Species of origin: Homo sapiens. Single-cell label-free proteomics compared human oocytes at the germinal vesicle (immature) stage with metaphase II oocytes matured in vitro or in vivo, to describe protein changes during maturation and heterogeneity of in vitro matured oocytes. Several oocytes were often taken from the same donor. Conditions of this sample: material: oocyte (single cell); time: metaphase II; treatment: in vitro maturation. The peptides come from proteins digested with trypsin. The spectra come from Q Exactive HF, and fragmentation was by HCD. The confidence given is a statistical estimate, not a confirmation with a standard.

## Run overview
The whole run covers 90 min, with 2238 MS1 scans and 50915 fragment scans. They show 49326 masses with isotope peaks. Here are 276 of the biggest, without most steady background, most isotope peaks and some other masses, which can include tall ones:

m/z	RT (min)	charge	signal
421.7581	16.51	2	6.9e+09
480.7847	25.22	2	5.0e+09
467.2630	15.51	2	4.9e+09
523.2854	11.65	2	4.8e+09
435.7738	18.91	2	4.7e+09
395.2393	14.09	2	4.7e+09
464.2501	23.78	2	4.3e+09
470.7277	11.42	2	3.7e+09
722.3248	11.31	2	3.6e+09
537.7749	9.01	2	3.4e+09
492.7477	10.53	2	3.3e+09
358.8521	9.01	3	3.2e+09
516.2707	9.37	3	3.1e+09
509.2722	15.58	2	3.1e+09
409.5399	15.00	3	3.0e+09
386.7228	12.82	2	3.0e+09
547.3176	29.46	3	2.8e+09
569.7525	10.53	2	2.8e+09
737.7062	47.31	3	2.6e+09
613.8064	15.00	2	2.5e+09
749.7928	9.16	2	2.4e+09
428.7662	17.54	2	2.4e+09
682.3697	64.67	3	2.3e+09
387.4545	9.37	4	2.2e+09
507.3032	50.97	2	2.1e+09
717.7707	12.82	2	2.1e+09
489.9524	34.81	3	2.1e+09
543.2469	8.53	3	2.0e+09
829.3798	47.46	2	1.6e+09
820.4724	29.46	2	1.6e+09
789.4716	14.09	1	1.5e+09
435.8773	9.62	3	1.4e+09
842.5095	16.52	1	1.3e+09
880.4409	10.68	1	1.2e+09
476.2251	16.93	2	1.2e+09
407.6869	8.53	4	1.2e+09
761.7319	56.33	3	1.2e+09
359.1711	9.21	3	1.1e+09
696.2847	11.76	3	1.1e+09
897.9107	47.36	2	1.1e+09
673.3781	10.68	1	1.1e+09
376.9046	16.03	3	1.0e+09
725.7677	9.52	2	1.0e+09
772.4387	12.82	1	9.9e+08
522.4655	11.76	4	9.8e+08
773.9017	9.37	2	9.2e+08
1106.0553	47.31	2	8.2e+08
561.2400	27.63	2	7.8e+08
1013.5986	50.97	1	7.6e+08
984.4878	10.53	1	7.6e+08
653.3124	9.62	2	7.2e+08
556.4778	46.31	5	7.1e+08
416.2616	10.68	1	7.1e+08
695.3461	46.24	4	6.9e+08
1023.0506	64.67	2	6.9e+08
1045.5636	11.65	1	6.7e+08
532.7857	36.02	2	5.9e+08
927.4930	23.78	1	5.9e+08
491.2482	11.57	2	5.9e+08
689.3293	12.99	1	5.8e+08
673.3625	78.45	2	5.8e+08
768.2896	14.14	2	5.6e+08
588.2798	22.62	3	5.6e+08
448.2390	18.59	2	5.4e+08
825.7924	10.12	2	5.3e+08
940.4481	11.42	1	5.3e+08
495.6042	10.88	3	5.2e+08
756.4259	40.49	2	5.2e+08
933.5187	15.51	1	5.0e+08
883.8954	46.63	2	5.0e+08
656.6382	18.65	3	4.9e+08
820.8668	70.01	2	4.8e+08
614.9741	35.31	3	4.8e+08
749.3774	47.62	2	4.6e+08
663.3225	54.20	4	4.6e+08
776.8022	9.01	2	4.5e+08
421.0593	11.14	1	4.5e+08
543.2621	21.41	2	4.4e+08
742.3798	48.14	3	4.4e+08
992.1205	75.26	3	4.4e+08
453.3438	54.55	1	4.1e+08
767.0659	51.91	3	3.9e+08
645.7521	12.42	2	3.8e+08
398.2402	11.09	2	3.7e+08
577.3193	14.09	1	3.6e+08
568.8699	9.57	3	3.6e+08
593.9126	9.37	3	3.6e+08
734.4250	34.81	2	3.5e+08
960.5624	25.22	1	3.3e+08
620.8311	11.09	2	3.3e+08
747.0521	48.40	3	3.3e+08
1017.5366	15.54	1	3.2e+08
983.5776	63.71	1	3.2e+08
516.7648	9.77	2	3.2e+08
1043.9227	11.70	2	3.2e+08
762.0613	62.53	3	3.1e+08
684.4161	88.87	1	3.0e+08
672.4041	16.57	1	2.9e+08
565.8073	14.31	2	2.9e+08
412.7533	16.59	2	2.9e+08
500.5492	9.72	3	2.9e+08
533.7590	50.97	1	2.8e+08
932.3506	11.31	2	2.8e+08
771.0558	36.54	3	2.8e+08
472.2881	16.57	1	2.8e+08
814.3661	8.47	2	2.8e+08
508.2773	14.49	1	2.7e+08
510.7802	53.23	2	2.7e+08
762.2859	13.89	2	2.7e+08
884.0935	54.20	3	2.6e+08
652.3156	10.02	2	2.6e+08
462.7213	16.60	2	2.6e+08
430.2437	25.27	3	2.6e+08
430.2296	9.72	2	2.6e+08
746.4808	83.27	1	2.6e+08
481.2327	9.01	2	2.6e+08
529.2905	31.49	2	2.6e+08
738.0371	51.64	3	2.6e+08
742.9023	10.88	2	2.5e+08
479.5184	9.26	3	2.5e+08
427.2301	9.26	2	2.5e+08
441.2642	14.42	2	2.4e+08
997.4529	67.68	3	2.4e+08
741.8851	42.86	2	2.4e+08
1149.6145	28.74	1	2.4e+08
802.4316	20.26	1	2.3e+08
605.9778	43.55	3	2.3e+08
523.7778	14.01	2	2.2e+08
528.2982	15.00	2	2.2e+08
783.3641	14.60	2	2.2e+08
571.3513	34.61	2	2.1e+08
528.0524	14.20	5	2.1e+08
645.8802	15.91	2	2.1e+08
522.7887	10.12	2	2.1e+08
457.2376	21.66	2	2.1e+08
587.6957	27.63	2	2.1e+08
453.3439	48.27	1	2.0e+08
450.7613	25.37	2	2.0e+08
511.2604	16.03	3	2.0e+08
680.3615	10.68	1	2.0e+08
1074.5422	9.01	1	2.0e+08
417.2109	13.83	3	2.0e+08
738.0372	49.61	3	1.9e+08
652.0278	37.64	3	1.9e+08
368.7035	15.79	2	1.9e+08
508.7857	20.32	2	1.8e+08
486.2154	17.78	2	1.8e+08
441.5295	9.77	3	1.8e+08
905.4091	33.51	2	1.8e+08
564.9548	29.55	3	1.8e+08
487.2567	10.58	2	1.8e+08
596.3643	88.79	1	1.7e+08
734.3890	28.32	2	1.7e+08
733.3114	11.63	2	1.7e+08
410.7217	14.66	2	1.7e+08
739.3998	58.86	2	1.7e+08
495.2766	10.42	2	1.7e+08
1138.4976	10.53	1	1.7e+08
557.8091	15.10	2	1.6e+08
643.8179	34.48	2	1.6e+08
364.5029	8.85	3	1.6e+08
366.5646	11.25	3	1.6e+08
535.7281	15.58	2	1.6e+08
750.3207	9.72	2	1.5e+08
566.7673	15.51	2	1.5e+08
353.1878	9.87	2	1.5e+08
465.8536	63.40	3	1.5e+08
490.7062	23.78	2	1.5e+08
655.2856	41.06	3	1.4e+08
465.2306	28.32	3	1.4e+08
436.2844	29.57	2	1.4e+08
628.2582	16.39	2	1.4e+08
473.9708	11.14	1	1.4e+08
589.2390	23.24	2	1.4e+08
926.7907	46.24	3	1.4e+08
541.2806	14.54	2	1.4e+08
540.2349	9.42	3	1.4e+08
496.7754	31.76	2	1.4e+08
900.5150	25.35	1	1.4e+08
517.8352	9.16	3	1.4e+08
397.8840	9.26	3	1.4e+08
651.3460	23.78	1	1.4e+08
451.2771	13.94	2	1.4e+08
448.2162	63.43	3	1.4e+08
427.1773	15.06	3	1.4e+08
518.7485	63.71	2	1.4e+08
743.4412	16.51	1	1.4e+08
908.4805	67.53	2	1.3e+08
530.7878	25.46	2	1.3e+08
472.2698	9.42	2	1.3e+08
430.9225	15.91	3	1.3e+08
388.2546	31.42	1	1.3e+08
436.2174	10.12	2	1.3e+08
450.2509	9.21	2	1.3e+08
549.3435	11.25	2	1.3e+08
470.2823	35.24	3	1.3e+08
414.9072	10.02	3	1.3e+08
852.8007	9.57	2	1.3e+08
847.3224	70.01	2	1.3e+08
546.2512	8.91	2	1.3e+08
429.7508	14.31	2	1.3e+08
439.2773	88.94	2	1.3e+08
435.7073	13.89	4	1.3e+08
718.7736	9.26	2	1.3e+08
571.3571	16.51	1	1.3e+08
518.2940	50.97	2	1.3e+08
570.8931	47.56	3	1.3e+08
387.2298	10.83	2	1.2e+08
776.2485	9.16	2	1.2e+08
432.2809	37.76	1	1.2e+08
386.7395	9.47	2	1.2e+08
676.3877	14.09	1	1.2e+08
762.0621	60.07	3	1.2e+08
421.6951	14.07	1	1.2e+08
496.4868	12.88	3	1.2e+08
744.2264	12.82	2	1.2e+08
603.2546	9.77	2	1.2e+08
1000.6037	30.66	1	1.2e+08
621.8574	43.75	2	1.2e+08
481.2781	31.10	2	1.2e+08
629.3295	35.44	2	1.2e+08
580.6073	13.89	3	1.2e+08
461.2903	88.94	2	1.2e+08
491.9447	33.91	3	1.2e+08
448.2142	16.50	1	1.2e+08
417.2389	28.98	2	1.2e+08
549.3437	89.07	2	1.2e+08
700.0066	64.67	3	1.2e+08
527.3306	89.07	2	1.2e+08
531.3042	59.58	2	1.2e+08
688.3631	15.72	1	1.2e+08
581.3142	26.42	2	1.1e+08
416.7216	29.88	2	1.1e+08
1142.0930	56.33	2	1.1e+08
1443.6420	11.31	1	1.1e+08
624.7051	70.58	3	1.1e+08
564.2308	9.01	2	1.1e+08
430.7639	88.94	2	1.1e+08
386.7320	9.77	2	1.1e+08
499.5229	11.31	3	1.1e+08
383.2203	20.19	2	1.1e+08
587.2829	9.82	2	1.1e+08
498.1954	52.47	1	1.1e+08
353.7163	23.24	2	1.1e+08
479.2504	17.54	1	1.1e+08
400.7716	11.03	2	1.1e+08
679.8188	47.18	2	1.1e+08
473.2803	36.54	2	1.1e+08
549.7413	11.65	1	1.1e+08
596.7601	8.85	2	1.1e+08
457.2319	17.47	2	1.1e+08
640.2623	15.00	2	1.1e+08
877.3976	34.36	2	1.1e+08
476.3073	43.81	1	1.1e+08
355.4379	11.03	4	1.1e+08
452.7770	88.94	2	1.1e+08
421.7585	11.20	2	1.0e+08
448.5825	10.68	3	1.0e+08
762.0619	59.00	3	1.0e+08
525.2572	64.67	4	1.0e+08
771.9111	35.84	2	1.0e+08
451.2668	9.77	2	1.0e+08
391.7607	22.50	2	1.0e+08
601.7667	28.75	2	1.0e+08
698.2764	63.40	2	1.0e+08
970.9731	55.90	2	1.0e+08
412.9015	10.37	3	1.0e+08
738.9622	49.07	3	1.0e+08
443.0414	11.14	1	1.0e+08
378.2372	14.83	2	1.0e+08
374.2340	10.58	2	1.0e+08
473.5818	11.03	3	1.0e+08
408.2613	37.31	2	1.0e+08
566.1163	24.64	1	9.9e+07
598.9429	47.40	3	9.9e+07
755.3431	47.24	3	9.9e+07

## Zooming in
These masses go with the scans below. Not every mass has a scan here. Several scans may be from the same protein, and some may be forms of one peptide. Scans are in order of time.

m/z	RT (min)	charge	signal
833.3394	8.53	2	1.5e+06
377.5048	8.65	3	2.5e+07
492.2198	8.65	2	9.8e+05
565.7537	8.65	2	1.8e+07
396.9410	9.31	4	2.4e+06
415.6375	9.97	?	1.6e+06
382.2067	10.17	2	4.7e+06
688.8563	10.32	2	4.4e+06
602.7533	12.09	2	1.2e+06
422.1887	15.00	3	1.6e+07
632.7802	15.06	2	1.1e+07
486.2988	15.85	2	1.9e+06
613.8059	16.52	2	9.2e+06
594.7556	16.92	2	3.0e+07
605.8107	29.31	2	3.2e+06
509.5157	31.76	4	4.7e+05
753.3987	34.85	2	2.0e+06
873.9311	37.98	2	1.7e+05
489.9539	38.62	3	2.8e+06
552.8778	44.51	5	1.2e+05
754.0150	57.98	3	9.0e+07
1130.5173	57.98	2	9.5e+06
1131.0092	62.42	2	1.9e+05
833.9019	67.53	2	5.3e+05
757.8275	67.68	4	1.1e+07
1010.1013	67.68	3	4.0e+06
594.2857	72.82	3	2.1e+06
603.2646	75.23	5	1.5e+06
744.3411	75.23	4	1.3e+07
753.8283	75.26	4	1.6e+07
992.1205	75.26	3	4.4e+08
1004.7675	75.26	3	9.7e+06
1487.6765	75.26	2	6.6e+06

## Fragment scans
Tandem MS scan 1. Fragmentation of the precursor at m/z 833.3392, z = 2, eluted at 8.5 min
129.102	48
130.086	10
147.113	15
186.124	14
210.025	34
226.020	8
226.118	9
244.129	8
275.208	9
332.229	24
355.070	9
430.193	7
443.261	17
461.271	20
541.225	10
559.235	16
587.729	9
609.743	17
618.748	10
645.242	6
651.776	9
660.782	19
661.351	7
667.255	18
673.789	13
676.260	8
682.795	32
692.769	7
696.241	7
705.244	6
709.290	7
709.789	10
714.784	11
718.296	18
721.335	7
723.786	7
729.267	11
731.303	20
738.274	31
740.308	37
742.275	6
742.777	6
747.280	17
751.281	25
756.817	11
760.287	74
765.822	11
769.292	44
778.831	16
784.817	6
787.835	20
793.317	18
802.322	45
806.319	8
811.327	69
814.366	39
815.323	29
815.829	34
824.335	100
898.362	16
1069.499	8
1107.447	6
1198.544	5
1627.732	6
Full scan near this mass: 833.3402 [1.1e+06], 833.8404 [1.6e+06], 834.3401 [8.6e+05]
Interpreted peaks: no assignments
Possible peptides: no reliable match

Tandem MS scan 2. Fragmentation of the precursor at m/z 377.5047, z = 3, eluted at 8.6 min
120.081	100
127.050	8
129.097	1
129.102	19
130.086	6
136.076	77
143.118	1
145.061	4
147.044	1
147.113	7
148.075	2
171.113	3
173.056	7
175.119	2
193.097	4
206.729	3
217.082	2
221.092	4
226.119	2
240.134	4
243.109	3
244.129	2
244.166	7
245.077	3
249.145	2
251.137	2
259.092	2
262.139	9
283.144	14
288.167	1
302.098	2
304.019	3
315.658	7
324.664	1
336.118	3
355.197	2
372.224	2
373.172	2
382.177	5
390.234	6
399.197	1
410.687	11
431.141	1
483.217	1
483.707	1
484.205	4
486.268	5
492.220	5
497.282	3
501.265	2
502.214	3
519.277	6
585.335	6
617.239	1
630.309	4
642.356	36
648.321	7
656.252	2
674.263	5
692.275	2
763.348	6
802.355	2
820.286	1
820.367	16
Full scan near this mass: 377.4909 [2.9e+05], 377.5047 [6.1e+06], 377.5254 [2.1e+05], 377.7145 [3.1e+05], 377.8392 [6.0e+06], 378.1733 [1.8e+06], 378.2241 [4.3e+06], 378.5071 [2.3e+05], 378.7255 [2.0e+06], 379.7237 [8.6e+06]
Interpreted peaks: 120.081 is imm(F), 129.102 is y1-18, 130.086 is y1-17, 136.076 is imm(Y), 145.061 is GD-28 internal, 147.113 is y1, 173.056 is GD internal, 193.097 is YG-28 internal, 217.082 is DE-28 internal, 221.092 is YG internal, 244.129 is y2-18, 245.077 is DE internal, 251.137 is y4-18(2+), 259.092 is EE internal, 262.139 is y2, 283.144 is a2, 302.098 is GDE internal, 315.658 is y5-18(2+), 324.664 is y5(2+), 336.118 is YGD internal, 372.224 is y3-18, 373.172 is y6-18(2+), 382.177 is y6(2+), 390.234 is y3, 410.687 is y7(2+), 431.141 is GDEE internal, 483.217 is y8-18(2+), 483.707 is y8-17(2+), 492.220 is y8(2+), 501.265 is y4-18, 502.214 is DEEK internal, 519.277 is y4, 630.309 is y5-18, 648.321 is y5, 763.348 is y6, 802.355 is y7-18, 820.367 is y7
Possible peptides:
* FYGDEEKDK (0.99)
Source protein: Calreticulin (CALR, P27797)

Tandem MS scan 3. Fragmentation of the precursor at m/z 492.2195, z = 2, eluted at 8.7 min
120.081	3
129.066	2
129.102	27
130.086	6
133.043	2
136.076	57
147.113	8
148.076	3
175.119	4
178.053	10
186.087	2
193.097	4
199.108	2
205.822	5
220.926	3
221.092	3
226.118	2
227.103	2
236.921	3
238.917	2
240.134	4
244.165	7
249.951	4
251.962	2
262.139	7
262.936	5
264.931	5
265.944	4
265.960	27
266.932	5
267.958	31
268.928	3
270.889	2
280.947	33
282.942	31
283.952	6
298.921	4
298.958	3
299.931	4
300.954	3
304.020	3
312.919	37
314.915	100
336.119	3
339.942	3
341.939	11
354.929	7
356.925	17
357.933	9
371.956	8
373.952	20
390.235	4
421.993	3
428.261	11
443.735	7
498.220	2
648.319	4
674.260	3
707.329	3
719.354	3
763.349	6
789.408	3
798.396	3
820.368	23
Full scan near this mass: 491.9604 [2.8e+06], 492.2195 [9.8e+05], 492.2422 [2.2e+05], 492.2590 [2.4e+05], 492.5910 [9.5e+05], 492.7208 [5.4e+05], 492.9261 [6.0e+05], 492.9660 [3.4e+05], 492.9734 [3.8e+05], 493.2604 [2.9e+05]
Relative to scan 2, this peptide measures about 147.07 Da lighter. The peaks in common include that scan's y1, y2, y3, y5, y6 and y7.
Interpreted peaks: 129.102 is y1-18, 130.086 is y1-17, 136.076 is imm(Y), 147.113 is y1, 193.097 is a2, 221.092 is b2, 262.139 is y2, 336.119 is b3, 390.235 is y3, 648.319 is y5, 763.349 is y6, 820.368 is y7
Possible peptides:
* YGDEEKDK (0.85)
* other (0.15)
Source protein: Calreticulin (CALR, P27797)

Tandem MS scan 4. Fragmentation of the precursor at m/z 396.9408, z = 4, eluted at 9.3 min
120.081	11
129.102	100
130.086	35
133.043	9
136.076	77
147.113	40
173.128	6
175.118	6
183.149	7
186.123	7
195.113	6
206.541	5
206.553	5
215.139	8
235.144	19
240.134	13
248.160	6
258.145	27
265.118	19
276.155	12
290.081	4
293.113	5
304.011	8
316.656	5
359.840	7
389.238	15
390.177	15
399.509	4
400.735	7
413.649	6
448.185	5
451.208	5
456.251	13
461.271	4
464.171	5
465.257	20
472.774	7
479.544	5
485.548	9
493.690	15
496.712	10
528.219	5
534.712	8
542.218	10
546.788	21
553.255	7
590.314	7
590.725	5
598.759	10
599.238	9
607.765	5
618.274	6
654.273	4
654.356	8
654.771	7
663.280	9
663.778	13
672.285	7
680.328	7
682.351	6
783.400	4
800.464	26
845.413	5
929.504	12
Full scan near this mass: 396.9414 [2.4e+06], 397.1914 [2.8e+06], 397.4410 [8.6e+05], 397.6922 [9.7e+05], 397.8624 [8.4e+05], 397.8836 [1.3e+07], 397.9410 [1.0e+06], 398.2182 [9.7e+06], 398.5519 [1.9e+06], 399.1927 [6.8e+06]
Interpreted peaks: 129.102 is y1-18, 130.086 is y1-17, 133.043 is imm(C(cam)), 147.113 is y1, 258.145 is y2-18, 276.155 is y2, 389.238 is y3, 399.509 is b9(3+), 493.690 is b7(2+), 542.218 is b8(2+), 598.759 is b9(2+), 607.765 is y9(2+), 663.280 is y10-18(2+), 663.778 is y10-17(2+), 672.285 is y10(2+)
Possible peptides:
* LKEC[Carbamidomethyl]C[Carbamidomethyl]EKPLLEK + a calcium ion in place of two protons (+37.947 Da) (site open) (0.90)
Source protein: Albumin (ALB, P02768)

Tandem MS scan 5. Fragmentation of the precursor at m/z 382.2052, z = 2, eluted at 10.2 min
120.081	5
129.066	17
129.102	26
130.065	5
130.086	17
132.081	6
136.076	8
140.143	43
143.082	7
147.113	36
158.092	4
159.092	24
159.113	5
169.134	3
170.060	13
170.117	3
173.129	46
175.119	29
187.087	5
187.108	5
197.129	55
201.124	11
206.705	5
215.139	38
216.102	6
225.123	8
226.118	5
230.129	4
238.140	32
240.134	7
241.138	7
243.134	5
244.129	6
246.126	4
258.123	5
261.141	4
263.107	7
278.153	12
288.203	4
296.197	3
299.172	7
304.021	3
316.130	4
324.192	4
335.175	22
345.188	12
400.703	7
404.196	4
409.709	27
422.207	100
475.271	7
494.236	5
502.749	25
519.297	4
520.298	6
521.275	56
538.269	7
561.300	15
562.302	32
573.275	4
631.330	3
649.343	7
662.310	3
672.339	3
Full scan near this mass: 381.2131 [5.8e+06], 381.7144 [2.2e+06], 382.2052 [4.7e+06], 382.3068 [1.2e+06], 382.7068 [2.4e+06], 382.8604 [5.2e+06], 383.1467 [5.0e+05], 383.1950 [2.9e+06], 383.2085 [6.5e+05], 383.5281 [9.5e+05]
Interpreted peaks: 129.102 is y1-18, 130.086 is y1-17, 147.113 is y1, 215.139 is a2, 225.123 is b2-18, 226.118 is VSG-18 internal, 243.134 is b2, 244.129 is VSG internal, 261.141 is y5(2+), 278.153 is y2, 324.192 is b3-18, 335.175 is y3, 404.196 is y4-18, 422.207 is y4, 521.275 is y5
Possible peptides:
* EIVSGMK (0.99)
Source protein: Rho GDP-dissociation inhibitor 1 (ARHGDIA, P52565)

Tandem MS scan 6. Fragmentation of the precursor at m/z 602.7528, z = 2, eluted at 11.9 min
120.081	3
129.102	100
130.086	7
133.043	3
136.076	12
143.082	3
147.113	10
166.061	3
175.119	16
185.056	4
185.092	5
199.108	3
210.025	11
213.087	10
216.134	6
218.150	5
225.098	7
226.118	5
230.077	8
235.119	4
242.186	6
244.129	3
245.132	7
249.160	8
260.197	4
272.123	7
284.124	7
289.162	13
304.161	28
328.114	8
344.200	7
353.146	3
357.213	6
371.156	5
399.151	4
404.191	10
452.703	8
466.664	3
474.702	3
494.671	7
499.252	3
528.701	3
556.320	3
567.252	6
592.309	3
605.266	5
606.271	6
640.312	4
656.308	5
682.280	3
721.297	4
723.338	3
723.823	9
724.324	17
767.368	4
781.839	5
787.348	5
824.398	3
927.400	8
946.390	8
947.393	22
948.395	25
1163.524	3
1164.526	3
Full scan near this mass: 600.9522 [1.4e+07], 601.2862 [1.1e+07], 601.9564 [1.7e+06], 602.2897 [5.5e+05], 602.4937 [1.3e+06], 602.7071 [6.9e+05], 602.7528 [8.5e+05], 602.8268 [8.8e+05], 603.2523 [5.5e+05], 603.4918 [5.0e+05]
Interpreted peaks: 129.102 is y1-18, 130.086 is y1-17, 136.076 is imm(Y), 147.113 is y1, 218.150 is y2, 230.077 is b2, 640.312 is y6, 787.348 is y7, 824.398 is y8-64
Possible peptides:
* DNSTM[Oxidation]GYMAAK (0.55)
* DNSTMGYM[Oxidation]AAK (0.30)
Positional isomers that this scan does not fully resolve.
Source protein: Heat shock protein HSP 90-alpha (HSP90AA1, P07900)

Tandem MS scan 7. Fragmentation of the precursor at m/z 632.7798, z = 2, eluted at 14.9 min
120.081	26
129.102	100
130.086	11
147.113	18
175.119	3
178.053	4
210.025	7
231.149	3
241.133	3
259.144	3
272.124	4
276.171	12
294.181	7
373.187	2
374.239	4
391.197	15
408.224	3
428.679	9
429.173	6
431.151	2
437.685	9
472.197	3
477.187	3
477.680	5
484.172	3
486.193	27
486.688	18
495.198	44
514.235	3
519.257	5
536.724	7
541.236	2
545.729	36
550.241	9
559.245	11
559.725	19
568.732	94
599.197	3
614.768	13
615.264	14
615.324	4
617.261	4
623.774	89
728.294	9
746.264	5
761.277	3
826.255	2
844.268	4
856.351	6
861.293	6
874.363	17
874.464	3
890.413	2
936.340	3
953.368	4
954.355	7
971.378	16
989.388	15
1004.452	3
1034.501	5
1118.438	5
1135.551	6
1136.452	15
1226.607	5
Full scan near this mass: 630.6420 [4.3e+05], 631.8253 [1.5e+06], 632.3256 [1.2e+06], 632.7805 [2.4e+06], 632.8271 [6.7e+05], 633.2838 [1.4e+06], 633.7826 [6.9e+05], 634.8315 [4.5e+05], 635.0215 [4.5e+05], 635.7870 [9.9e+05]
Interpreted peaks: 120.081 is imm(F), 129.102 is y1-18, 130.086 is y1-17, 147.113 is y1, 259.144 is b2-17, 276.171 is b2, 294.181 is y2, 373.187 is b3-18, 391.197 is b3, 408.224 is y3, 428.679 is y7-18(2+), 429.173 is b7(2+), 437.685 is y7(2+), 477.187 is b8-18(2+), 477.680 is b8-17(2+), 486.193 is b8(2+), 486.688 is y8-17(2+), 495.198 is y8(2+), 519.257 is y4-18, 550.241 is y9-18(2+), 559.245 is y9(2+), 559.725 is b9(2+), 623.774 is precursor-18(2+), 728.294 is b6, 761.277 is y6, 856.351 is y7-18, 874.363 is y7, 953.368 is b8-18, 954.355 is b8-17, 971.378 is b8, 989.388 is y8, 1118.438 is b9
Possible peptides:
* FKDLGEENFK, carrying a calcium ion in place of two protons (+37.947 Da) at an undetermined site (0.90)
Source protein: Albumin (ALB, P02768)

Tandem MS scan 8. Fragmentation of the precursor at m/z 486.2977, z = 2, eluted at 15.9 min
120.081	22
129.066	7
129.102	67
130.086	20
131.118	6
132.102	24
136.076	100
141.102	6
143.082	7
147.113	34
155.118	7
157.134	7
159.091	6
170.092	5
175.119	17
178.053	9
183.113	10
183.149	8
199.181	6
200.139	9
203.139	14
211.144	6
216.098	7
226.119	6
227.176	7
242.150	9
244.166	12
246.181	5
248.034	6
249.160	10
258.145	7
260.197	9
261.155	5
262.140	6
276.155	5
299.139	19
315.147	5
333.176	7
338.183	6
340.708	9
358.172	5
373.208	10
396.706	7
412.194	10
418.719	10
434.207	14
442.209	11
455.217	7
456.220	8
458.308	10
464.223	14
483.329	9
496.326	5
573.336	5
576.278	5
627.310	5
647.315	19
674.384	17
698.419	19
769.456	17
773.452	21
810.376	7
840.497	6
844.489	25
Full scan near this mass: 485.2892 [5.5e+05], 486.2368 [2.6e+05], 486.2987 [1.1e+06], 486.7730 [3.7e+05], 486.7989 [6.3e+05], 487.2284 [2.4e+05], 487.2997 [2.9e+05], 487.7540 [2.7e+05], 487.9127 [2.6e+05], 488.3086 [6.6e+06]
Interpreted peaks: 132.102 is y1, 203.139 is y2, 340.708 is b7-18(2+), 483.329 is b5, 698.419 is b7, 769.456 is b8, 840.497 is b9
Possible peptides:
* KLVAASQAAL (0.70)
* other (0.30)
Source protein: Albumin (ALB, P02768), if the peptide is right

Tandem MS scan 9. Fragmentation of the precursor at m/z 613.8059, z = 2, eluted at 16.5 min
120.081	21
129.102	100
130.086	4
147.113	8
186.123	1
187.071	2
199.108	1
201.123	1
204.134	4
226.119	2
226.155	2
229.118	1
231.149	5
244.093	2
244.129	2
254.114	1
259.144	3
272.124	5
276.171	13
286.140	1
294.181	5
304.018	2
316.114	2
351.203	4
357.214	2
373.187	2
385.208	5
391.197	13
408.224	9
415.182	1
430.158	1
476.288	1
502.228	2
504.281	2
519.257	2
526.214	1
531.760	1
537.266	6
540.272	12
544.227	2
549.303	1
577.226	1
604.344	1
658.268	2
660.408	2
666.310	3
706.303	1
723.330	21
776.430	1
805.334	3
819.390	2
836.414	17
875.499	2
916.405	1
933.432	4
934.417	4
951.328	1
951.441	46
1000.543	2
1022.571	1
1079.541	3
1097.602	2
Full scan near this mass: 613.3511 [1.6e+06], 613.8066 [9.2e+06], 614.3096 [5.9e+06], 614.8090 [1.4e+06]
Against scan 7, the neutral mass is about 37.95 Da lighter. The peaks in common include that scan's b2, b3, y1, y2 and y3. Shifted by that mass, divided by the ion's charge: scan 7's b8 to 933.432, y6 to 723.330, y7 to 836.414, y8 to 951.441, y9(2+) to 540.272.
Interpreted peaks: 120.081 is imm(F), 129.102 is y1-18, 130.086 is y1-17, 147.113 is y1, 187.071 is GE internal, 201.123 is DL-28 internal, 229.118 is DL internal, 244.093 is EN internal, 244.129 is KD internal, 259.144 is b2-17, 276.171 is b2, 286.140 is DLG internal, 294.181 is y2, 316.114 is GEE internal, 357.214 is KDL internal, 373.187 is b3-18, 391.197 is b3, 408.224 is y3, 415.182 is DLGE internal, 430.158 is GEEN internal, 476.288 is a4, 504.281 is b4, 519.257 is y4-18, 531.760 is y9-17(2+), 537.266 is y4, 540.272 is y9(2+), 666.310 is y5, 706.303 is y6-17, 723.330 is y6, 819.390 is b7, 836.414 is y7, 916.405 is b8-17, 933.432 is b8, 934.417 is y8-17, 951.441 is y8, 1079.541 is y9
Possible peptides:
* FKDLGEENFK (0.99)
Source protein: Albumin (ALB, P02768)
Probable co-eluting peptide: KPGPGEPLVFGK (2+, m/z 613.35): 204.134 is y2, 226.155 is b2, 351.203 is y3, 660.408 is y6, 776.430 is b8, 875.499 is b9, 1000.543 is y10, 1022.571 is b10, 1097.602 is y11

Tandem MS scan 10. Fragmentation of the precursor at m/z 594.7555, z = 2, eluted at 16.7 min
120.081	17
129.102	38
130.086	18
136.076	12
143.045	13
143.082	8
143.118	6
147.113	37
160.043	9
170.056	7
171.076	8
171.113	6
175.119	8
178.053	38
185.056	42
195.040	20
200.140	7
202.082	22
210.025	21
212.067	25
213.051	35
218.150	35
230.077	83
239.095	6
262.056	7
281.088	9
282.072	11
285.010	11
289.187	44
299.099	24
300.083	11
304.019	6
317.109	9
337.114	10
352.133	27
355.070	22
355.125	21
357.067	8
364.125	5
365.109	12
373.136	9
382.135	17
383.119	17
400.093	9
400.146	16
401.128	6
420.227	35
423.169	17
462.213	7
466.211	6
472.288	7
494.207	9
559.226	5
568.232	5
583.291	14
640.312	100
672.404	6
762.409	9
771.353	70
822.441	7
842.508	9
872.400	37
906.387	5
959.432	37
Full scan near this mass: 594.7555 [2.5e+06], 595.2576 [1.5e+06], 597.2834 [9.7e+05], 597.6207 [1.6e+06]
Interpreted peaks: 129.102 is y1-18, 130.086 is y1-17, 136.076 is imm(Y), 143.082 is AA internal, 147.113 is y1, 200.140 is y2-18, 202.082 is a2, 212.067 is b2-18, 213.051 is b2-17, 218.150 is y2, 230.077 is b2, 289.187 is y3, 299.099 is b3-18, 300.083 is b3-17, 317.109 is b3, 352.133 is MGY internal, 400.146 is b4-18, 401.128 is b4-17, 420.227 is y4, 423.169 is GYMA internal, 583.291 is y5, 640.312 is y6, 771.353 is y7, 872.400 is y8, 959.432 is y9
Possible peptides:
* DNSTMGYMAAK (0.99)
Source protein: Heat shock protein HSP 90-alpha (HSP90AA1, P07900)

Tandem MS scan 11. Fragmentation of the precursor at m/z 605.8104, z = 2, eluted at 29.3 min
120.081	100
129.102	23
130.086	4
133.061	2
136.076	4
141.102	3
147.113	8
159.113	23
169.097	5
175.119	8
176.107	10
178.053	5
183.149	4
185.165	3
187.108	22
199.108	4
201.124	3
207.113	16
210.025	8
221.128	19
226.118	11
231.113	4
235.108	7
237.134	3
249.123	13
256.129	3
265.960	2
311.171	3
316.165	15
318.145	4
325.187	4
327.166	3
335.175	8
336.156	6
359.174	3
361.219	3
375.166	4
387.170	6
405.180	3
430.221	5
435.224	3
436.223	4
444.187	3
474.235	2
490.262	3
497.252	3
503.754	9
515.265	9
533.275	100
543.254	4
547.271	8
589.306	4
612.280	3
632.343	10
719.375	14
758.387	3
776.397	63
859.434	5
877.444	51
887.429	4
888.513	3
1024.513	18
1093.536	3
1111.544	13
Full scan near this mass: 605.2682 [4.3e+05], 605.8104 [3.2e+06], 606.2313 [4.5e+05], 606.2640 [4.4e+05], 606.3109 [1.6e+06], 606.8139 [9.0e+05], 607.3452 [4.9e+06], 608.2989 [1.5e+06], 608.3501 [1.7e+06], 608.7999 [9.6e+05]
Interpreted peaks: 120.081 is imm(F), 129.102 is y1-18, 130.086 is y1-17, 147.113 is y1, 159.113 is a2, 169.097 is b2-18, 187.108 is b2, 199.108 is PT internal, 207.113 is SF-28 internal, 221.128 is FT-28 internal, 231.113 is FT-18 internal, 235.108 is SF internal, 249.123 is FT internal, 256.129 is PTG internal, 316.165 is b3-18, 318.145 is y3-17, 335.175 is y3, 336.156 is SFT internal, 387.170 is PTGM internal, 430.221 is y9-18(2+), 435.224 is b4, 436.223 is y4, 474.235 is b5-18, 503.754 is y10-18(2+), 515.265 is y5-18, 533.275 is y5, 547.271 is y11-18(2+), 632.343 is y6, 719.375 is y7, 758.387 is y8-18, 776.397 is y8, 859.434 is y9-18, 877.444 is y9, 1024.513 is y10, 1093.536 is y11-18, 1111.544 is y11
Possible peptides:
* VSFTGSVPTGMK (0.99)
Source protein: 4-trimethylaminobutyraldehyde dehydrogenase (ALDH9A1, P49189)

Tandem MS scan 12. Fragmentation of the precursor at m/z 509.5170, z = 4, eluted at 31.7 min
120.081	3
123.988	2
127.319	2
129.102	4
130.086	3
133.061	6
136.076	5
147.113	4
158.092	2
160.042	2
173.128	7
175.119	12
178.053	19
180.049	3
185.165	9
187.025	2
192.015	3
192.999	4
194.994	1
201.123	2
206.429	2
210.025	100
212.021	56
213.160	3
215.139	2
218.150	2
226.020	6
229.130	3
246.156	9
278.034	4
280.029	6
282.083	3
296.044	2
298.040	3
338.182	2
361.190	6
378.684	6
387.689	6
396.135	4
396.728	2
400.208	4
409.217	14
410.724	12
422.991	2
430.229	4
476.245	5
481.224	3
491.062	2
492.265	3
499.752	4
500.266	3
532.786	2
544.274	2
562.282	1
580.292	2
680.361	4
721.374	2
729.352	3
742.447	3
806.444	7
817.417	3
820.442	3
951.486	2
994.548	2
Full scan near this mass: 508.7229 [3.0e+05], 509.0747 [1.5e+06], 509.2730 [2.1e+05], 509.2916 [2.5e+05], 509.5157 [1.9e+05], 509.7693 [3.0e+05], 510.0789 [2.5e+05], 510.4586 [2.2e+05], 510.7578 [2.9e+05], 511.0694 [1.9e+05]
Interpreted peaks: 129.102 is y1-18, 130.086 is y1-17, 147.113 is y1, 201.123 is y2-17, 218.150 is y2, 361.190 is b6(2+), 410.724 is b7(2+), 430.229 is y4, 476.245 is b8(2+), 532.786 is b9(2+), 544.274 is y5, 721.374 is b6, 729.352 is y8, 820.442 is b7, 951.486 is b8
Possible peptides:
* NRHEIAVMLLEGGANPDAK (0.90)
Source protein: 26S proteasome non-ATPase regulatory subunit 10 (PSMD10, O75832)

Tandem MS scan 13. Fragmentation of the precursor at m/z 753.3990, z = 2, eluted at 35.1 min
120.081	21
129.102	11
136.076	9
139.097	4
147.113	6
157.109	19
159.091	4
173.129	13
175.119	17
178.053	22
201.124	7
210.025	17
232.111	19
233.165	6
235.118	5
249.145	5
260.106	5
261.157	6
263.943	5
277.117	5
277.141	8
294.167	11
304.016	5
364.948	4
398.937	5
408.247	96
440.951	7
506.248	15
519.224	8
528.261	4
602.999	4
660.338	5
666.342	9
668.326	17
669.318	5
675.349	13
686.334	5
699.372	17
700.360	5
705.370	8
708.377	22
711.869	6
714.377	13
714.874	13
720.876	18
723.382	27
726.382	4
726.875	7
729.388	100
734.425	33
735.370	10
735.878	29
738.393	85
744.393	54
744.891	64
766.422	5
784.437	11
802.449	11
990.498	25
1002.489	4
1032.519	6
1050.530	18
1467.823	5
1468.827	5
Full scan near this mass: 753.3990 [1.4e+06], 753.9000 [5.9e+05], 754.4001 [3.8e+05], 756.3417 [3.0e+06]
Interpreted peaks: no assignments
Possible peptides: unknown

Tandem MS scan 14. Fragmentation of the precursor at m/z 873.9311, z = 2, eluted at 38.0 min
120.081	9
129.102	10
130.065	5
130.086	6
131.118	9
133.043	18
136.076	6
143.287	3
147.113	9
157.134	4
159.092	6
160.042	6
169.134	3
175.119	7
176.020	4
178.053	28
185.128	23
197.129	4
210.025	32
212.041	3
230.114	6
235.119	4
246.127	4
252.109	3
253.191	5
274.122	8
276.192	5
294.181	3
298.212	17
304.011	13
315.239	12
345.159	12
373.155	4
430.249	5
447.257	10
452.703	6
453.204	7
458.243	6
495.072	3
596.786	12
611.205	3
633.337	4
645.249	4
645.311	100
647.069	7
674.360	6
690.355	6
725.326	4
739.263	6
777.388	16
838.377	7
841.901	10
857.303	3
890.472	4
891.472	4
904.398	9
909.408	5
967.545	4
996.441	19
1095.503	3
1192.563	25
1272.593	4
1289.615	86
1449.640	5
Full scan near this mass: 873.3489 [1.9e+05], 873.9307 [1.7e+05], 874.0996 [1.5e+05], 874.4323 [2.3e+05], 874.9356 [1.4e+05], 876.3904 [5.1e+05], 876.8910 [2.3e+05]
Interpreted peaks: 133.043 is imm(C(cam)), 157.134 is a2, 169.134 is PV-28 internal, 175.119 is y1, 185.128 is b2, 197.129 is PV internal, 246.127 is LC[Carbamidomethyl]-28 internal, 274.122 is LC[Carbamidomethyl] internal, 294.181 is PPV internal, 298.212 is b3, 345.159 is ALC[Carbamidomethyl] internal, 430.249 is a4, 458.243 is b4, 596.786 is y11(2+), 645.311 is y12(2+), 725.326 is y13(2+), 838.377 is y7, 891.472 is b9-18, 909.408 is y8, 996.441 is y9, 1095.503 is y10, 1192.563 is y11, 1272.593 is y12-17, 1289.615 is y12, 1449.640 is y13
Possible peptides:
* LALC[Carbamidomethyl]PPVSASC[Carbamidomethyl]SEVTR (0.99)
Source protein: Insulin-like growth factor-binding protein 1 (IGFBP1, P08833)

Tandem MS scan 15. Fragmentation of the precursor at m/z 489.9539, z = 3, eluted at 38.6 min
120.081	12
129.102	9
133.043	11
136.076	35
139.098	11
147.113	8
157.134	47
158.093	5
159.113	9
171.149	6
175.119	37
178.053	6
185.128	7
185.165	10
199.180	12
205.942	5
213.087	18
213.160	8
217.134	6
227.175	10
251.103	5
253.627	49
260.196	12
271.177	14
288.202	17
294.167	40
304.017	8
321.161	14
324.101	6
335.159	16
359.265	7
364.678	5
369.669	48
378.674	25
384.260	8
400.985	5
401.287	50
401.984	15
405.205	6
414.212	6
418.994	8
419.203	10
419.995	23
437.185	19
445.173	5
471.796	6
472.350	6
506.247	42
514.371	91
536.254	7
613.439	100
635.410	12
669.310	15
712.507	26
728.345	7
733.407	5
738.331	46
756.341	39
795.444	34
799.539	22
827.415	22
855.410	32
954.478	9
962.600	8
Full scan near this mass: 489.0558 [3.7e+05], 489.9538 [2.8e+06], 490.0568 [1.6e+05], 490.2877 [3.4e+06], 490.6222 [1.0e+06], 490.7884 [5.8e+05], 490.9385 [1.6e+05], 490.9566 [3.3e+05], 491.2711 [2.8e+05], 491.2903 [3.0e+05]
Interpreted peaks: 136.076 is imm(Y), 158.093 is y1-17, 175.119 is y1, 185.165 is VL-28 internal, 199.180 is LL-28 internal, 213.087 is PD internal, 213.160 is VL internal, 227.175 is LL internal, 251.103 is YS internal, 253.627 is b4(2+), 271.177 is y2-17, 288.202 is y2, 294.167 is b2, 335.159 is b5(2+), 369.669 is b6-18(2+), 378.674 is b6(2+), 384.260 is y3-17, 401.287 is y3, 419.203 is b7-18(2+), 506.247 is b4, 514.371 is y4, 613.439 is y5, 669.310 is b5, 712.507 is y6, 728.345 is a6, 738.331 is b6-18, 756.341 is b6, 799.539 is y7, 827.415 is a7, 855.410 is b7, 954.478 is b8, 962.600 is y8
Possible peptides:
* RHPDYSVVLLLR (0.99)
Source protein: Albumin (ALB, P02768)
Probable co-eluting peptide: ALC[Carbamidomethyl]YLVLK (2+, m/z 490.29): 147.113 is y1, 185.128 is b2, 260.196 is y2, 359.265 is y3, 472.350 is y4, 635.410 is y5, 795.444 is y6

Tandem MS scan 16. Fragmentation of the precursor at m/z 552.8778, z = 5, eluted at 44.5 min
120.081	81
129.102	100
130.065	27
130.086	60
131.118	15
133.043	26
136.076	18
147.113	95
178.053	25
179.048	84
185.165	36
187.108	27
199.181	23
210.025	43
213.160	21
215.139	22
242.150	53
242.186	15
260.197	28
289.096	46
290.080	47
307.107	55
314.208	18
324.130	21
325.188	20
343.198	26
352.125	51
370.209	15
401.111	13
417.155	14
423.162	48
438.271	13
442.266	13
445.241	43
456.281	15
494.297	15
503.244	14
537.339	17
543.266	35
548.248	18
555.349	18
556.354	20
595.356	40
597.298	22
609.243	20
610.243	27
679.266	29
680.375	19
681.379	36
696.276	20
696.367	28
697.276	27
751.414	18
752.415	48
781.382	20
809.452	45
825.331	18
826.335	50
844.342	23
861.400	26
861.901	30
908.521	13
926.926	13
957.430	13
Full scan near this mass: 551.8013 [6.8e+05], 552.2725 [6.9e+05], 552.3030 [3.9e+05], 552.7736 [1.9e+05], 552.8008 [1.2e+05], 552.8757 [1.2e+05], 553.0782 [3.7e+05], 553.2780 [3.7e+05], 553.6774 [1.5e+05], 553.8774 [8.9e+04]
Interpreted peaks: 120.081 is imm(F), 129.102 is y1-18, 130.086 is y1-17, 133.043 is imm(C(cam)), 147.113 is y1, 185.165 is a2, 213.160 is b2, 595.356 is b5, 781.382 is y13(2+), 809.452 is b7, 861.400 is y14(2+), 861.901 is y14(2+) 13C, 908.521 is b8, 926.926 is y15(2+)
Possible peptides:
* LVRPEVDVMC[Carbamidomethyl]TAFHD[Dehydrated]NEETFLKK (0.10)
* LVRPEVDVMC[Carbamidomethyl]T[Dehydrated]AFHDNEETFLKK (0.10)
* LVRPEVDVMC[Carbamidomethyl]TAFHDNEET[Dehydrated]FLKK (0.05)
* LVRPEVDVMC[Carbamidomethyl]TAFHDNE[Dehydrated]ETFLKK (0.05)
* other (0.70)
Positional isomers that this scan does not fully resolve.
Source protein: Albumin (ALB, P02768), if the peptide is right

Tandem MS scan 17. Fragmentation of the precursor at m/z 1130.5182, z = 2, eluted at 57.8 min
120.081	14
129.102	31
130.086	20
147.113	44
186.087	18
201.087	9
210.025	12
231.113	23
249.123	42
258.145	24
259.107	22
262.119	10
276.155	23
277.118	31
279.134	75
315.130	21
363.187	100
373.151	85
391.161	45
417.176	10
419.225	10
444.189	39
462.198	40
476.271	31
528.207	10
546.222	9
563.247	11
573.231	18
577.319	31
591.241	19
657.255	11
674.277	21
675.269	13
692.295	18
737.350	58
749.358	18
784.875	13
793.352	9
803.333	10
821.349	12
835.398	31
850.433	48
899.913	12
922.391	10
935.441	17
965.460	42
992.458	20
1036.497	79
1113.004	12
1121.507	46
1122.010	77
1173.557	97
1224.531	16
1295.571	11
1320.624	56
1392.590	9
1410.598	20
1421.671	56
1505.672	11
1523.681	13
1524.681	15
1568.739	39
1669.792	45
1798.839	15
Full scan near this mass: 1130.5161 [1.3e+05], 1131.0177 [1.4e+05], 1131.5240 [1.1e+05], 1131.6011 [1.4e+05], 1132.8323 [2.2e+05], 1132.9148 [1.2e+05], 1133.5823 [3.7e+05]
Interpreted peaks: 120.081 is imm(F), 129.102 is y1-18, 130.086 is y1-17, 147.113 is y1, 186.087 is NA internal, 201.087 is AE internal, 249.123 is a2, 258.145 is y2-18, 259.107 is b2-18, 262.119 is FN internal, 276.155 is y2, 277.118 is b2, 315.130 is NAE internal, 363.187 is y3, 373.151 is b3-18, 391.161 is b3, 444.189 is b4-18, 462.198 is b4, 476.271 is y4, 563.247 is a5, 573.231 is b5-18, 577.319 is y5, 591.241 is b5, 674.277 is b6-18, 692.295 is b6, 737.350 is y6, 784.875 is y13(2+), 821.349 is b7-18, 835.398 is y14(2+), 850.433 is y7, 899.913 is y15(2+), 922.391 is b8-18, 935.441 is y16(2+), 965.460 is y8, 992.458 is y17(2+), 1036.497 is y9, 1121.507 is precursor-18(2+), 1122.010 is precursor-17(2+), 1173.557 is y10, 1224.531 is b10, 1295.571 is b11, 1320.624 is y11, 1392.590 is b12-18, 1410.598 is b12, 1421.671 is y12, 1505.672 is b13-18, 1523.681 is b13, 1524.681 is b13 13C, 1568.739 is y13, 1669.792 is y14, 1798.839 is y15
Possible peptides:
* EFNAETFTFHADIC[Carbamidomethyl]TLSEK (0.99)
Source protein: Albumin (ALB, P02768)

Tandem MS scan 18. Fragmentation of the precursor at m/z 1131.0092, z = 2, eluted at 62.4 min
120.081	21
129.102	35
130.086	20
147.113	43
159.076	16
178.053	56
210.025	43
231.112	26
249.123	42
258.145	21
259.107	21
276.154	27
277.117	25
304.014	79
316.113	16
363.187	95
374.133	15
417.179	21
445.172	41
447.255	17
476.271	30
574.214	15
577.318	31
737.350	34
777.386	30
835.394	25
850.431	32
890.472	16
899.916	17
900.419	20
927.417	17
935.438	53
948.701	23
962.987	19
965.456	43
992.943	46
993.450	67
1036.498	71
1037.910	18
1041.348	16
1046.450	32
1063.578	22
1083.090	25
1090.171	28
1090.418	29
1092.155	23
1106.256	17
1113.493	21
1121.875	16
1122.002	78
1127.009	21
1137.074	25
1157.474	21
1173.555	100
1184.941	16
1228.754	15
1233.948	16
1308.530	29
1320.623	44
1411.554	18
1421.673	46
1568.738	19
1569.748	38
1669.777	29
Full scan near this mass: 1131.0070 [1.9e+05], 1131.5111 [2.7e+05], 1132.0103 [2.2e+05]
Against scan 17, the neutral mass is about 0.98 Da heavier. The peaks in common include that scan's y10, y11, y12, y13, y14, y14(2+), y15(2+) and y16(2+). Moved by the same mass, divided by the ion's charge: that scan's y17(2+) to 992.943.
Interpreted peaks: 120.081 is imm(F), 129.102 is y1-18, 130.086 is y1-17, 147.113 is y1, 249.123 is a2, 258.145 is y2-18, 259.107 is b2-18, 276.154 is y2, 277.117 is b2, 316.113 is N[Deamidated]AE internal, 363.187 is y3, 374.133 is b3-18, 445.172 is b4-18, 476.271 is y4, 574.214 is b5-18, 577.318 is y5, 737.350 is y6, 835.394 is y14(2+), 850.431 is y7, 899.916 is y15(2+), 900.419 is y15(2+) 13C, 935.438 is y16(2+), 965.456 is y8, 992.943 is y17(2+), 993.450 is y17(2+) 13C, 1036.498 is y9, 1122.002 is precursor-18(2+), 1173.555 is y10, 1320.623 is y11, 1421.673 is y12, 1568.738 is y13, 1669.777 is y14
Possible peptides:
* EFN[Deamidated]AETFTFHADIC[Carbamidomethyl]TLSEK (0.99)
Source protein: Albumin (ALB, P02768)

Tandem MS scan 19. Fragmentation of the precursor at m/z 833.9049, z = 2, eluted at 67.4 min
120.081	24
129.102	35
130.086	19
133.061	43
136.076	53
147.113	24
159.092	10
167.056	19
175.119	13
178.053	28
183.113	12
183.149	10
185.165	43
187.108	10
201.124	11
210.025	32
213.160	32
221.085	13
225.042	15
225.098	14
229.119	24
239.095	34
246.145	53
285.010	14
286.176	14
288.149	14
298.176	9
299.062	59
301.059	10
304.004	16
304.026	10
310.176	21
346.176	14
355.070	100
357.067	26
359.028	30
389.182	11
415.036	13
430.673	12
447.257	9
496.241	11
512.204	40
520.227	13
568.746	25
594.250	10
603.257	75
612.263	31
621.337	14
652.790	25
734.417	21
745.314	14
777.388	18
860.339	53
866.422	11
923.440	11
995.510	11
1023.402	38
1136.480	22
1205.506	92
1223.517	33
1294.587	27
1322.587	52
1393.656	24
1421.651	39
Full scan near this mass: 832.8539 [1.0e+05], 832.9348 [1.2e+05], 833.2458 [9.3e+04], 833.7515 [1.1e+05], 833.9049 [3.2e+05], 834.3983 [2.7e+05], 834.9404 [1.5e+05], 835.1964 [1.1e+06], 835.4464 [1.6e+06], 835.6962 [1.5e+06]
Interpreted peaks: 133.061 is y1, 136.076 is imm(Y), 183.113 is LS-18 internal, 185.165 is VL-28 internal, 187.108 is SV internal, 201.124 is LS internal, 213.160 is VL internal, 229.119 is y2-17, 246.145 is y2, 286.176 is SVV internal, 288.149 is b2, 430.673 is b7(2+), 512.204 is b8(2+), 568.746 is b9(2+), 603.257 is b10-18(2+), 612.263 is b10(2+), 652.790 is b11-18(2+), 745.314 is b6, 860.339 is b7, 1023.402 is b8, 1136.480 is b9, 1205.506 is b10-18, 1223.517 is b10, 1294.587 is a11, 1322.587 is b11, 1393.656 is a12, 1421.651 is b12
Possible peptides:
* RMPC[Carbamidomethyl]AEDYLSVVLN (0.99)
Source protein: Albumin (ALB, P02768)

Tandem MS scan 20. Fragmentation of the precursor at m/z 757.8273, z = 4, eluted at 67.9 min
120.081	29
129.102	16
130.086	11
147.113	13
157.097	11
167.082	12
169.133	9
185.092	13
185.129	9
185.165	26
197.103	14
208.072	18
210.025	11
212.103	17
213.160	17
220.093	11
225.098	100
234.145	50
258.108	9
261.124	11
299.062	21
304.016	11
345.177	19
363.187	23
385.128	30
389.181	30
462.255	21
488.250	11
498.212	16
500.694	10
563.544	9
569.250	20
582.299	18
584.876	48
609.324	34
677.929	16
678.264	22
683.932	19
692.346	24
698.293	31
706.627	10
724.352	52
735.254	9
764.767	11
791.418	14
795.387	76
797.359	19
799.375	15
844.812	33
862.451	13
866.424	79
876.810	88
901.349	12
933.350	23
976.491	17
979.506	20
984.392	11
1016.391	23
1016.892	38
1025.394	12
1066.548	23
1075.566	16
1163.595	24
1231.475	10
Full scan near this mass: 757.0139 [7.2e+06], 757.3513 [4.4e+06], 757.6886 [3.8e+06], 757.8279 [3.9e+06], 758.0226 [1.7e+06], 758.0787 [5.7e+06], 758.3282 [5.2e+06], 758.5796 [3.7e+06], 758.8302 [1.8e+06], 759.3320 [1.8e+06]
Interpreted peaks: 120.081 is imm(F), 129.102 is y1-18, 130.086 is y1-17, 147.113 is y1, 157.097 is PS-28 internal, 167.082 is PS-18 internal, 185.092 is PS internal, 185.129 is IA internal, 197.103 is a2, 225.098 is b2, 234.145 is y2, 258.108 is AAD internal, 345.177 is y3-18, 363.187 is y3, 385.128 is b3, 462.255 is y4, 498.212 is b4, 569.250 is b5, 582.299 is y11(2+), 609.324 is y5, 698.293 is b6, 724.352 is y6, 795.387 is y7, 797.359 is b7, 799.375 is y15(2+), 866.424 is y8, 876.810 is b15(2+), 933.350 is b16(2+), 979.506 is y9, 1016.391 is b18-18(2+), 1016.892 is b18-18(2+) 13C, 1025.394 is b18(2+), 1066.548 is y10, 1163.595 is y11
Possible peptides:
* SHC[Carbamidomethyl]IAEVENDEM[Oxidation]PADLPSLAADFVESK with a calcium ion in place of two protons (+37.947 Da) (unlocalised) (0.90)
Source protein: Albumin (ALB, P02768)

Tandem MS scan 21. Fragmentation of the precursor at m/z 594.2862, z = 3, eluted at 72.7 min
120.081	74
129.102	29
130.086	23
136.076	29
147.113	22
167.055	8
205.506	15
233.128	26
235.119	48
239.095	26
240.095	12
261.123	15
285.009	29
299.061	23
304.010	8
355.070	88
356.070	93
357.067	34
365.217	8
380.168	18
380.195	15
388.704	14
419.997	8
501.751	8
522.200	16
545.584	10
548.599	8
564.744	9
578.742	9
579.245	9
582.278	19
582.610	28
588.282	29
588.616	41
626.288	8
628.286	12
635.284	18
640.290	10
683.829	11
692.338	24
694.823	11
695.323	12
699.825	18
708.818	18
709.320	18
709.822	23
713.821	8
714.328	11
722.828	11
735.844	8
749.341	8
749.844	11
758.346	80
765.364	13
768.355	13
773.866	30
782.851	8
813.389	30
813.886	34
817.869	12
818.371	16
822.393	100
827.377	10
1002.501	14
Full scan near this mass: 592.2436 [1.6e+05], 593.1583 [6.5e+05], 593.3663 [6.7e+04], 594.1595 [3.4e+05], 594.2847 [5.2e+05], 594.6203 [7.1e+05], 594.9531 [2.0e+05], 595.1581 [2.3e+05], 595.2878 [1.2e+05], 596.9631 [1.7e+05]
Interpreted peaks: 120.081 is imm(F), 129.102 is y1-18, 130.086 is y1-17, 136.076 is imm(Y), 147.113 is y1, 233.128 is PY-28 internal, 235.119 is b2, 261.123 is PY internal, 365.217 is y3, 380.168 is b3-18, 501.751 is y8(2+), 522.200 is b8(2+), 548.599 is y13(3+), 578.742 is b9(2+), 579.245 is b9(2+) 13C, 588.282 is precursor-18(3+), 588.616 is precursor-18(3+) 13C, 635.284 is b10(2+), 683.829 is y11-17(2+), 692.338 is y11(2+), 708.818 is b11(2+), 709.320 is b11(2+) 13C, 709.822 is b11(2+) 13C2, 773.866 is y12(2+), 813.389 is y13-18(2+), 813.886 is y13-17(2+), 817.869 is b13(2+), 818.371 is b13(2+) 13C, 822.393 is y13(2+), 1002.501 is y8
Possible peptides:
* HPYFYAPELLFFAK plus a calcium ion in place of two protons (+37.947 Da), site not determined (0.90)
Source protein: Albumin (ALB, P02768)

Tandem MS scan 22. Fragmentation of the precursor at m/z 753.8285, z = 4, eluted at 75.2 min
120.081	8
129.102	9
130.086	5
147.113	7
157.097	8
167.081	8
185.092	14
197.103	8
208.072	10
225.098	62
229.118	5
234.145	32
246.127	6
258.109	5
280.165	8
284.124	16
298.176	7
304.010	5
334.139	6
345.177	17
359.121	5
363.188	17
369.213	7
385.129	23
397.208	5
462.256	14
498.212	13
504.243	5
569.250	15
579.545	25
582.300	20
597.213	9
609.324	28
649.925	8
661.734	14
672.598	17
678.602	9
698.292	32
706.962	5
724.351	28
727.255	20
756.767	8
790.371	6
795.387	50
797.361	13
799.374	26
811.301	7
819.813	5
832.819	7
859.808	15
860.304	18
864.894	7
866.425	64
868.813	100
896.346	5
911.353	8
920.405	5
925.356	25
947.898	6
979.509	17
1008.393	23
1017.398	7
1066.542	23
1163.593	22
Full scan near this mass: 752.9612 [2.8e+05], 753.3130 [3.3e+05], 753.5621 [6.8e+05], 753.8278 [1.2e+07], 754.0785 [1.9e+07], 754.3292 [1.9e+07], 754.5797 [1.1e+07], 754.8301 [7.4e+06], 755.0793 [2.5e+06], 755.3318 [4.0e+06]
Against scan 20, the neutral mass is about 16.00 Da lighter. Recurring here: that scan's y5, y6, y7, y8, y9, y10, y11 and y11(2+). Shifted by that mass, divided by the ion's charge: scan 20's b15(2+) to 868.813, b16(2+) to 925.356, b18(2+) to 1017.398.
Interpreted peaks: 120.081 is imm(F), 129.102 is y1-18, 130.086 is y1-17, 147.113 is y1, 157.097 is PS-28 internal, 167.081 is PS-18 internal, 185.092 is PS internal, 197.103 is a2, 225.098 is b2, 229.118 is EV internal, 234.145 is y2, 258.109 is AAD internal, 280.165 is LPS-18 internal, 284.124 is PAD internal, 298.176 is LPS internal, 334.139 is ADF internal, 345.177 is y3-18, 359.121 is END internal, 363.188 is y3, 369.213 is PSLA internal, 385.129 is b3, 397.208 is PADL internal, 462.256 is y4, 498.212 is b4, 569.250 is b5, 582.300 is y11(2+), 609.324 is y5, 661.734 is b11(2+), 698.292 is b6, 724.351 is y6, 727.255 is b12(2+), 795.387 is y7, 797.361 is b7, 811.301 is b14(2+), 859.808 is b15-18(2+), 860.304 is b15-17(2+), 866.425 is y8, 868.813 is b15(2+), 920.405 is y17-18(2+), 925.356 is b16(2+), 979.509 is y9, 1008.393 is b18-18(2+), 1017.398 is b18(2+), 1066.542 is y10, 1163.593 is y11
Possible peptides:
* SHC[Carbamidomethyl]IAEVENDEMPADLPSLAADFVESK, carrying a calcium ion in place of two protons (+37.947 Da) at an undetermined site (0.90)
Source protein: Albumin (ALB, P02768)

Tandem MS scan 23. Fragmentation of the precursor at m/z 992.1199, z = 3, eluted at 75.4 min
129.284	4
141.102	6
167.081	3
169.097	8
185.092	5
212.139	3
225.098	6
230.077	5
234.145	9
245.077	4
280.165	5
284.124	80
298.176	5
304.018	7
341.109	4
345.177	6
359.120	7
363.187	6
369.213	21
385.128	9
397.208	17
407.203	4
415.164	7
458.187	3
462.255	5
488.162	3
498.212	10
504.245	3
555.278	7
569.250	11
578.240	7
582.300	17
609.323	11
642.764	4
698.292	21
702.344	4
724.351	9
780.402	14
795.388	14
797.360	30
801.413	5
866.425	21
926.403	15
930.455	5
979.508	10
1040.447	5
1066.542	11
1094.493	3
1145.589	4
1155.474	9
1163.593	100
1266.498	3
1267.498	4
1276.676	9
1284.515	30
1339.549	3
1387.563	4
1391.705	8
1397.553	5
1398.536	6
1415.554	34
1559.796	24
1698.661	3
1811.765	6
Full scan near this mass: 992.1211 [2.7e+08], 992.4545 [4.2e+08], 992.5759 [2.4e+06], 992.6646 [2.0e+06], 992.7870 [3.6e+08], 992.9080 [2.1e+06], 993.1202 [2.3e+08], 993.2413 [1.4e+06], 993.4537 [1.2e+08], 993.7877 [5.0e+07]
Against scan 22, the neutral mass is about 37.95 Da lighter. Recurring here: scan 22's y5, y6, y7, y8, y9, y10, y11 and y11(2+). Shifted by that mass, divided by the ion's charge: that scan's b11(2+) to 642.764.
Interpreted peaks: 141.102 is PA-28 internal, 167.081 is PS-18 internal, 169.097 is PA internal, 185.092 is PS internal, 225.098 is b2, 230.077 is ND internal, 234.145 is y2, 245.077 is DE internal, 280.165 is LPS-18 internal, 284.124 is PAD internal, 298.176 is LPS internal, 341.109 is END-18 internal, 345.177 is y3-18, 359.120 is END internal, 363.187 is y3, 369.213 is PSLA internal, 385.128 is b3, 397.208 is PADL internal, 415.164 is MPAD internal, 458.187 is VEND internal, 462.255 is y4, 488.162 is ENDE internal, 498.212 is b4, 555.278 is PSLAAD internal, 569.250 is b5, 578.240 is b10(2+), 582.300 is y11(2+), 609.323 is y5, 642.764 is b11(2+), 698.292 is b6, 724.351 is y6, 780.402 is y15(2+), 795.388 is y7, 797.360 is b7, 866.425 is y8, 926.403 is b8, 979.508 is y9, 1040.447 is b9, 1066.542 is y10, 1145.589 is y11-18, 1155.474 is b10, 1163.593 is y11, 1266.498 is b11-18, 1267.498 is b11-17, 1276.676 is y12, 1284.515 is b11, 1387.563 is a12, 1391.705 is y13, 1397.553 is b12-18, 1398.536 is b12-17, 1415.554 is b12, 1559.796 is y15, 1698.661 is b15, 1811.765 is b16
Possible peptides:
* SHC[Carbamidomethyl]IAEVENDEMPADLPSLAADFVESK (0.99)
Source protein: Albumin (ALB, P02768)

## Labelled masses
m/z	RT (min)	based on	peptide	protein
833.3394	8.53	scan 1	unassigned	-
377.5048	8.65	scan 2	FYGDEEKDK	CALR
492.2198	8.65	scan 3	YGDEEKDK	CALR
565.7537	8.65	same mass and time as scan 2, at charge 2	FYGDEEKDK	CALR
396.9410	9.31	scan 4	LKEC[Carbamidomethyl]C[Carbamidomethyl]EKPLLEK plus a calcium ion in place of two protons (+37.947 Da), site not determined	ALB
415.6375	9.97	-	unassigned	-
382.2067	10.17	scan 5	EIVSGMK	ARHGDIA
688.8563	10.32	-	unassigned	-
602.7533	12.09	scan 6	DNSTM[Oxidation]GYMAAK (site uncertain)	HSP90AA1
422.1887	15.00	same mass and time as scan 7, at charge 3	FKDLGEENFK, carrying a calcium ion in place of two protons (+37.947 Da) at an undetermined site	ALB
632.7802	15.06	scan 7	FKDLGEENFK with a calcium ion in place of two protons (+37.947 Da) (unlocalised)	ALB
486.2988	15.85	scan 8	KLVAASQAAL (uncertain)	ALB, if the peptide is right
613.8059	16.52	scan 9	FKDLGEENFK	ALB
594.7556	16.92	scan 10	DNSTMGYMAAK	HSP90AA1
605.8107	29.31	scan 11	VSFTGSVPTGMK	ALDH9A1
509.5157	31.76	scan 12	NRHEIAVMLLEGGANPDAK	PSMD10
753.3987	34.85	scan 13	unassigned	-
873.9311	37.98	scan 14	LALC[Carbamidomethyl]PPVSASC[Carbamidomethyl]SEVTR	IGFBP1
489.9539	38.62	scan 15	RHPDYSVVLLLR	ALB
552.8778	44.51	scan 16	LVRPEVDVMC[Carbamidomethyl]TAFHD[Dehydrated]NEETFLKK (only a guess)	ALB, if the peptide is right
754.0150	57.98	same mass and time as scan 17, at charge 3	EFNAETFTFHADIC[Carbamidomethyl]TLSEK	ALB
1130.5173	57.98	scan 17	EFNAETFTFHADIC[Carbamidomethyl]TLSEK	ALB
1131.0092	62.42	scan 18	EFN[Deamidated]AETFTFHADIC[Carbamidomethyl]TLSEK	ALB
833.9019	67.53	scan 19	RMPC[Carbamidomethyl]AEDYLSVVLN	ALB
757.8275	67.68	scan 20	SHC[Carbamidomethyl]IAEVENDEM[Oxidation]PADLPSLAADFVESK with a calcium ion in place of two protons (+37.947 Da) (unlocalised)	ALB
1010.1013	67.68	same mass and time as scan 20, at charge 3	SHC[Carbamidomethyl]IAEVENDEM[Oxidation]PADLPSLAADFVESK with a calcium ion in place of two protons (+37.947 Da); the site is not settled	ALB
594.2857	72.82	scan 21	HPYFYAPELLFFAK with a calcium ion in place of two protons (+37.947 Da); the site is not settled	ALB
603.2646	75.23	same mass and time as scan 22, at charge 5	SHC[Carbamidomethyl]IAEVENDEMPADLPSLAADFVESK and a calcium ion in place of two protons (+37.947 Da), position not fixed by the fragments	ALB
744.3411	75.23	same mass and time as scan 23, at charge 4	SHC[Carbamidomethyl]IAEVENDEMPADLPSLAADFVESK	ALB
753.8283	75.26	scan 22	SHC[Carbamidomethyl]IAEVENDEMPADLPSLAADFVESK and a calcium ion in place of two protons (+37.947 Da), position not fixed by the fragments	ALB
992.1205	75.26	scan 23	SHC[Carbamidomethyl]IAEVENDEMPADLPSLAADFVESK	ALB
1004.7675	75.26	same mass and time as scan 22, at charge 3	SHC[Carbamidomethyl]IAEVENDEMPADLPSLAADFVESK with a calcium ion in place of two protons (+37.947 Da) (unlocalised)	ALB
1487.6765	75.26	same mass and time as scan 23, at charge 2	SHC[Carbamidomethyl]IAEVENDEMPADLPSLAADFVESK	ALB

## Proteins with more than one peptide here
- Scans 2 and 3: 2 peptides of Calreticulin (CALR, P27797). These scans cover residues 56-64 of its 417 residues.
- Scans 4, 7, 9, 15, 17, 18, 19, 20, 21, 22 and 23: 7 peptides of Albumin (ALB, P02768). These scans cover residues 35-44, 170-183, 299-337, 361-372, 469-482 and 525-543 of its 609 residues. Scans 8 and 16 may belong here too.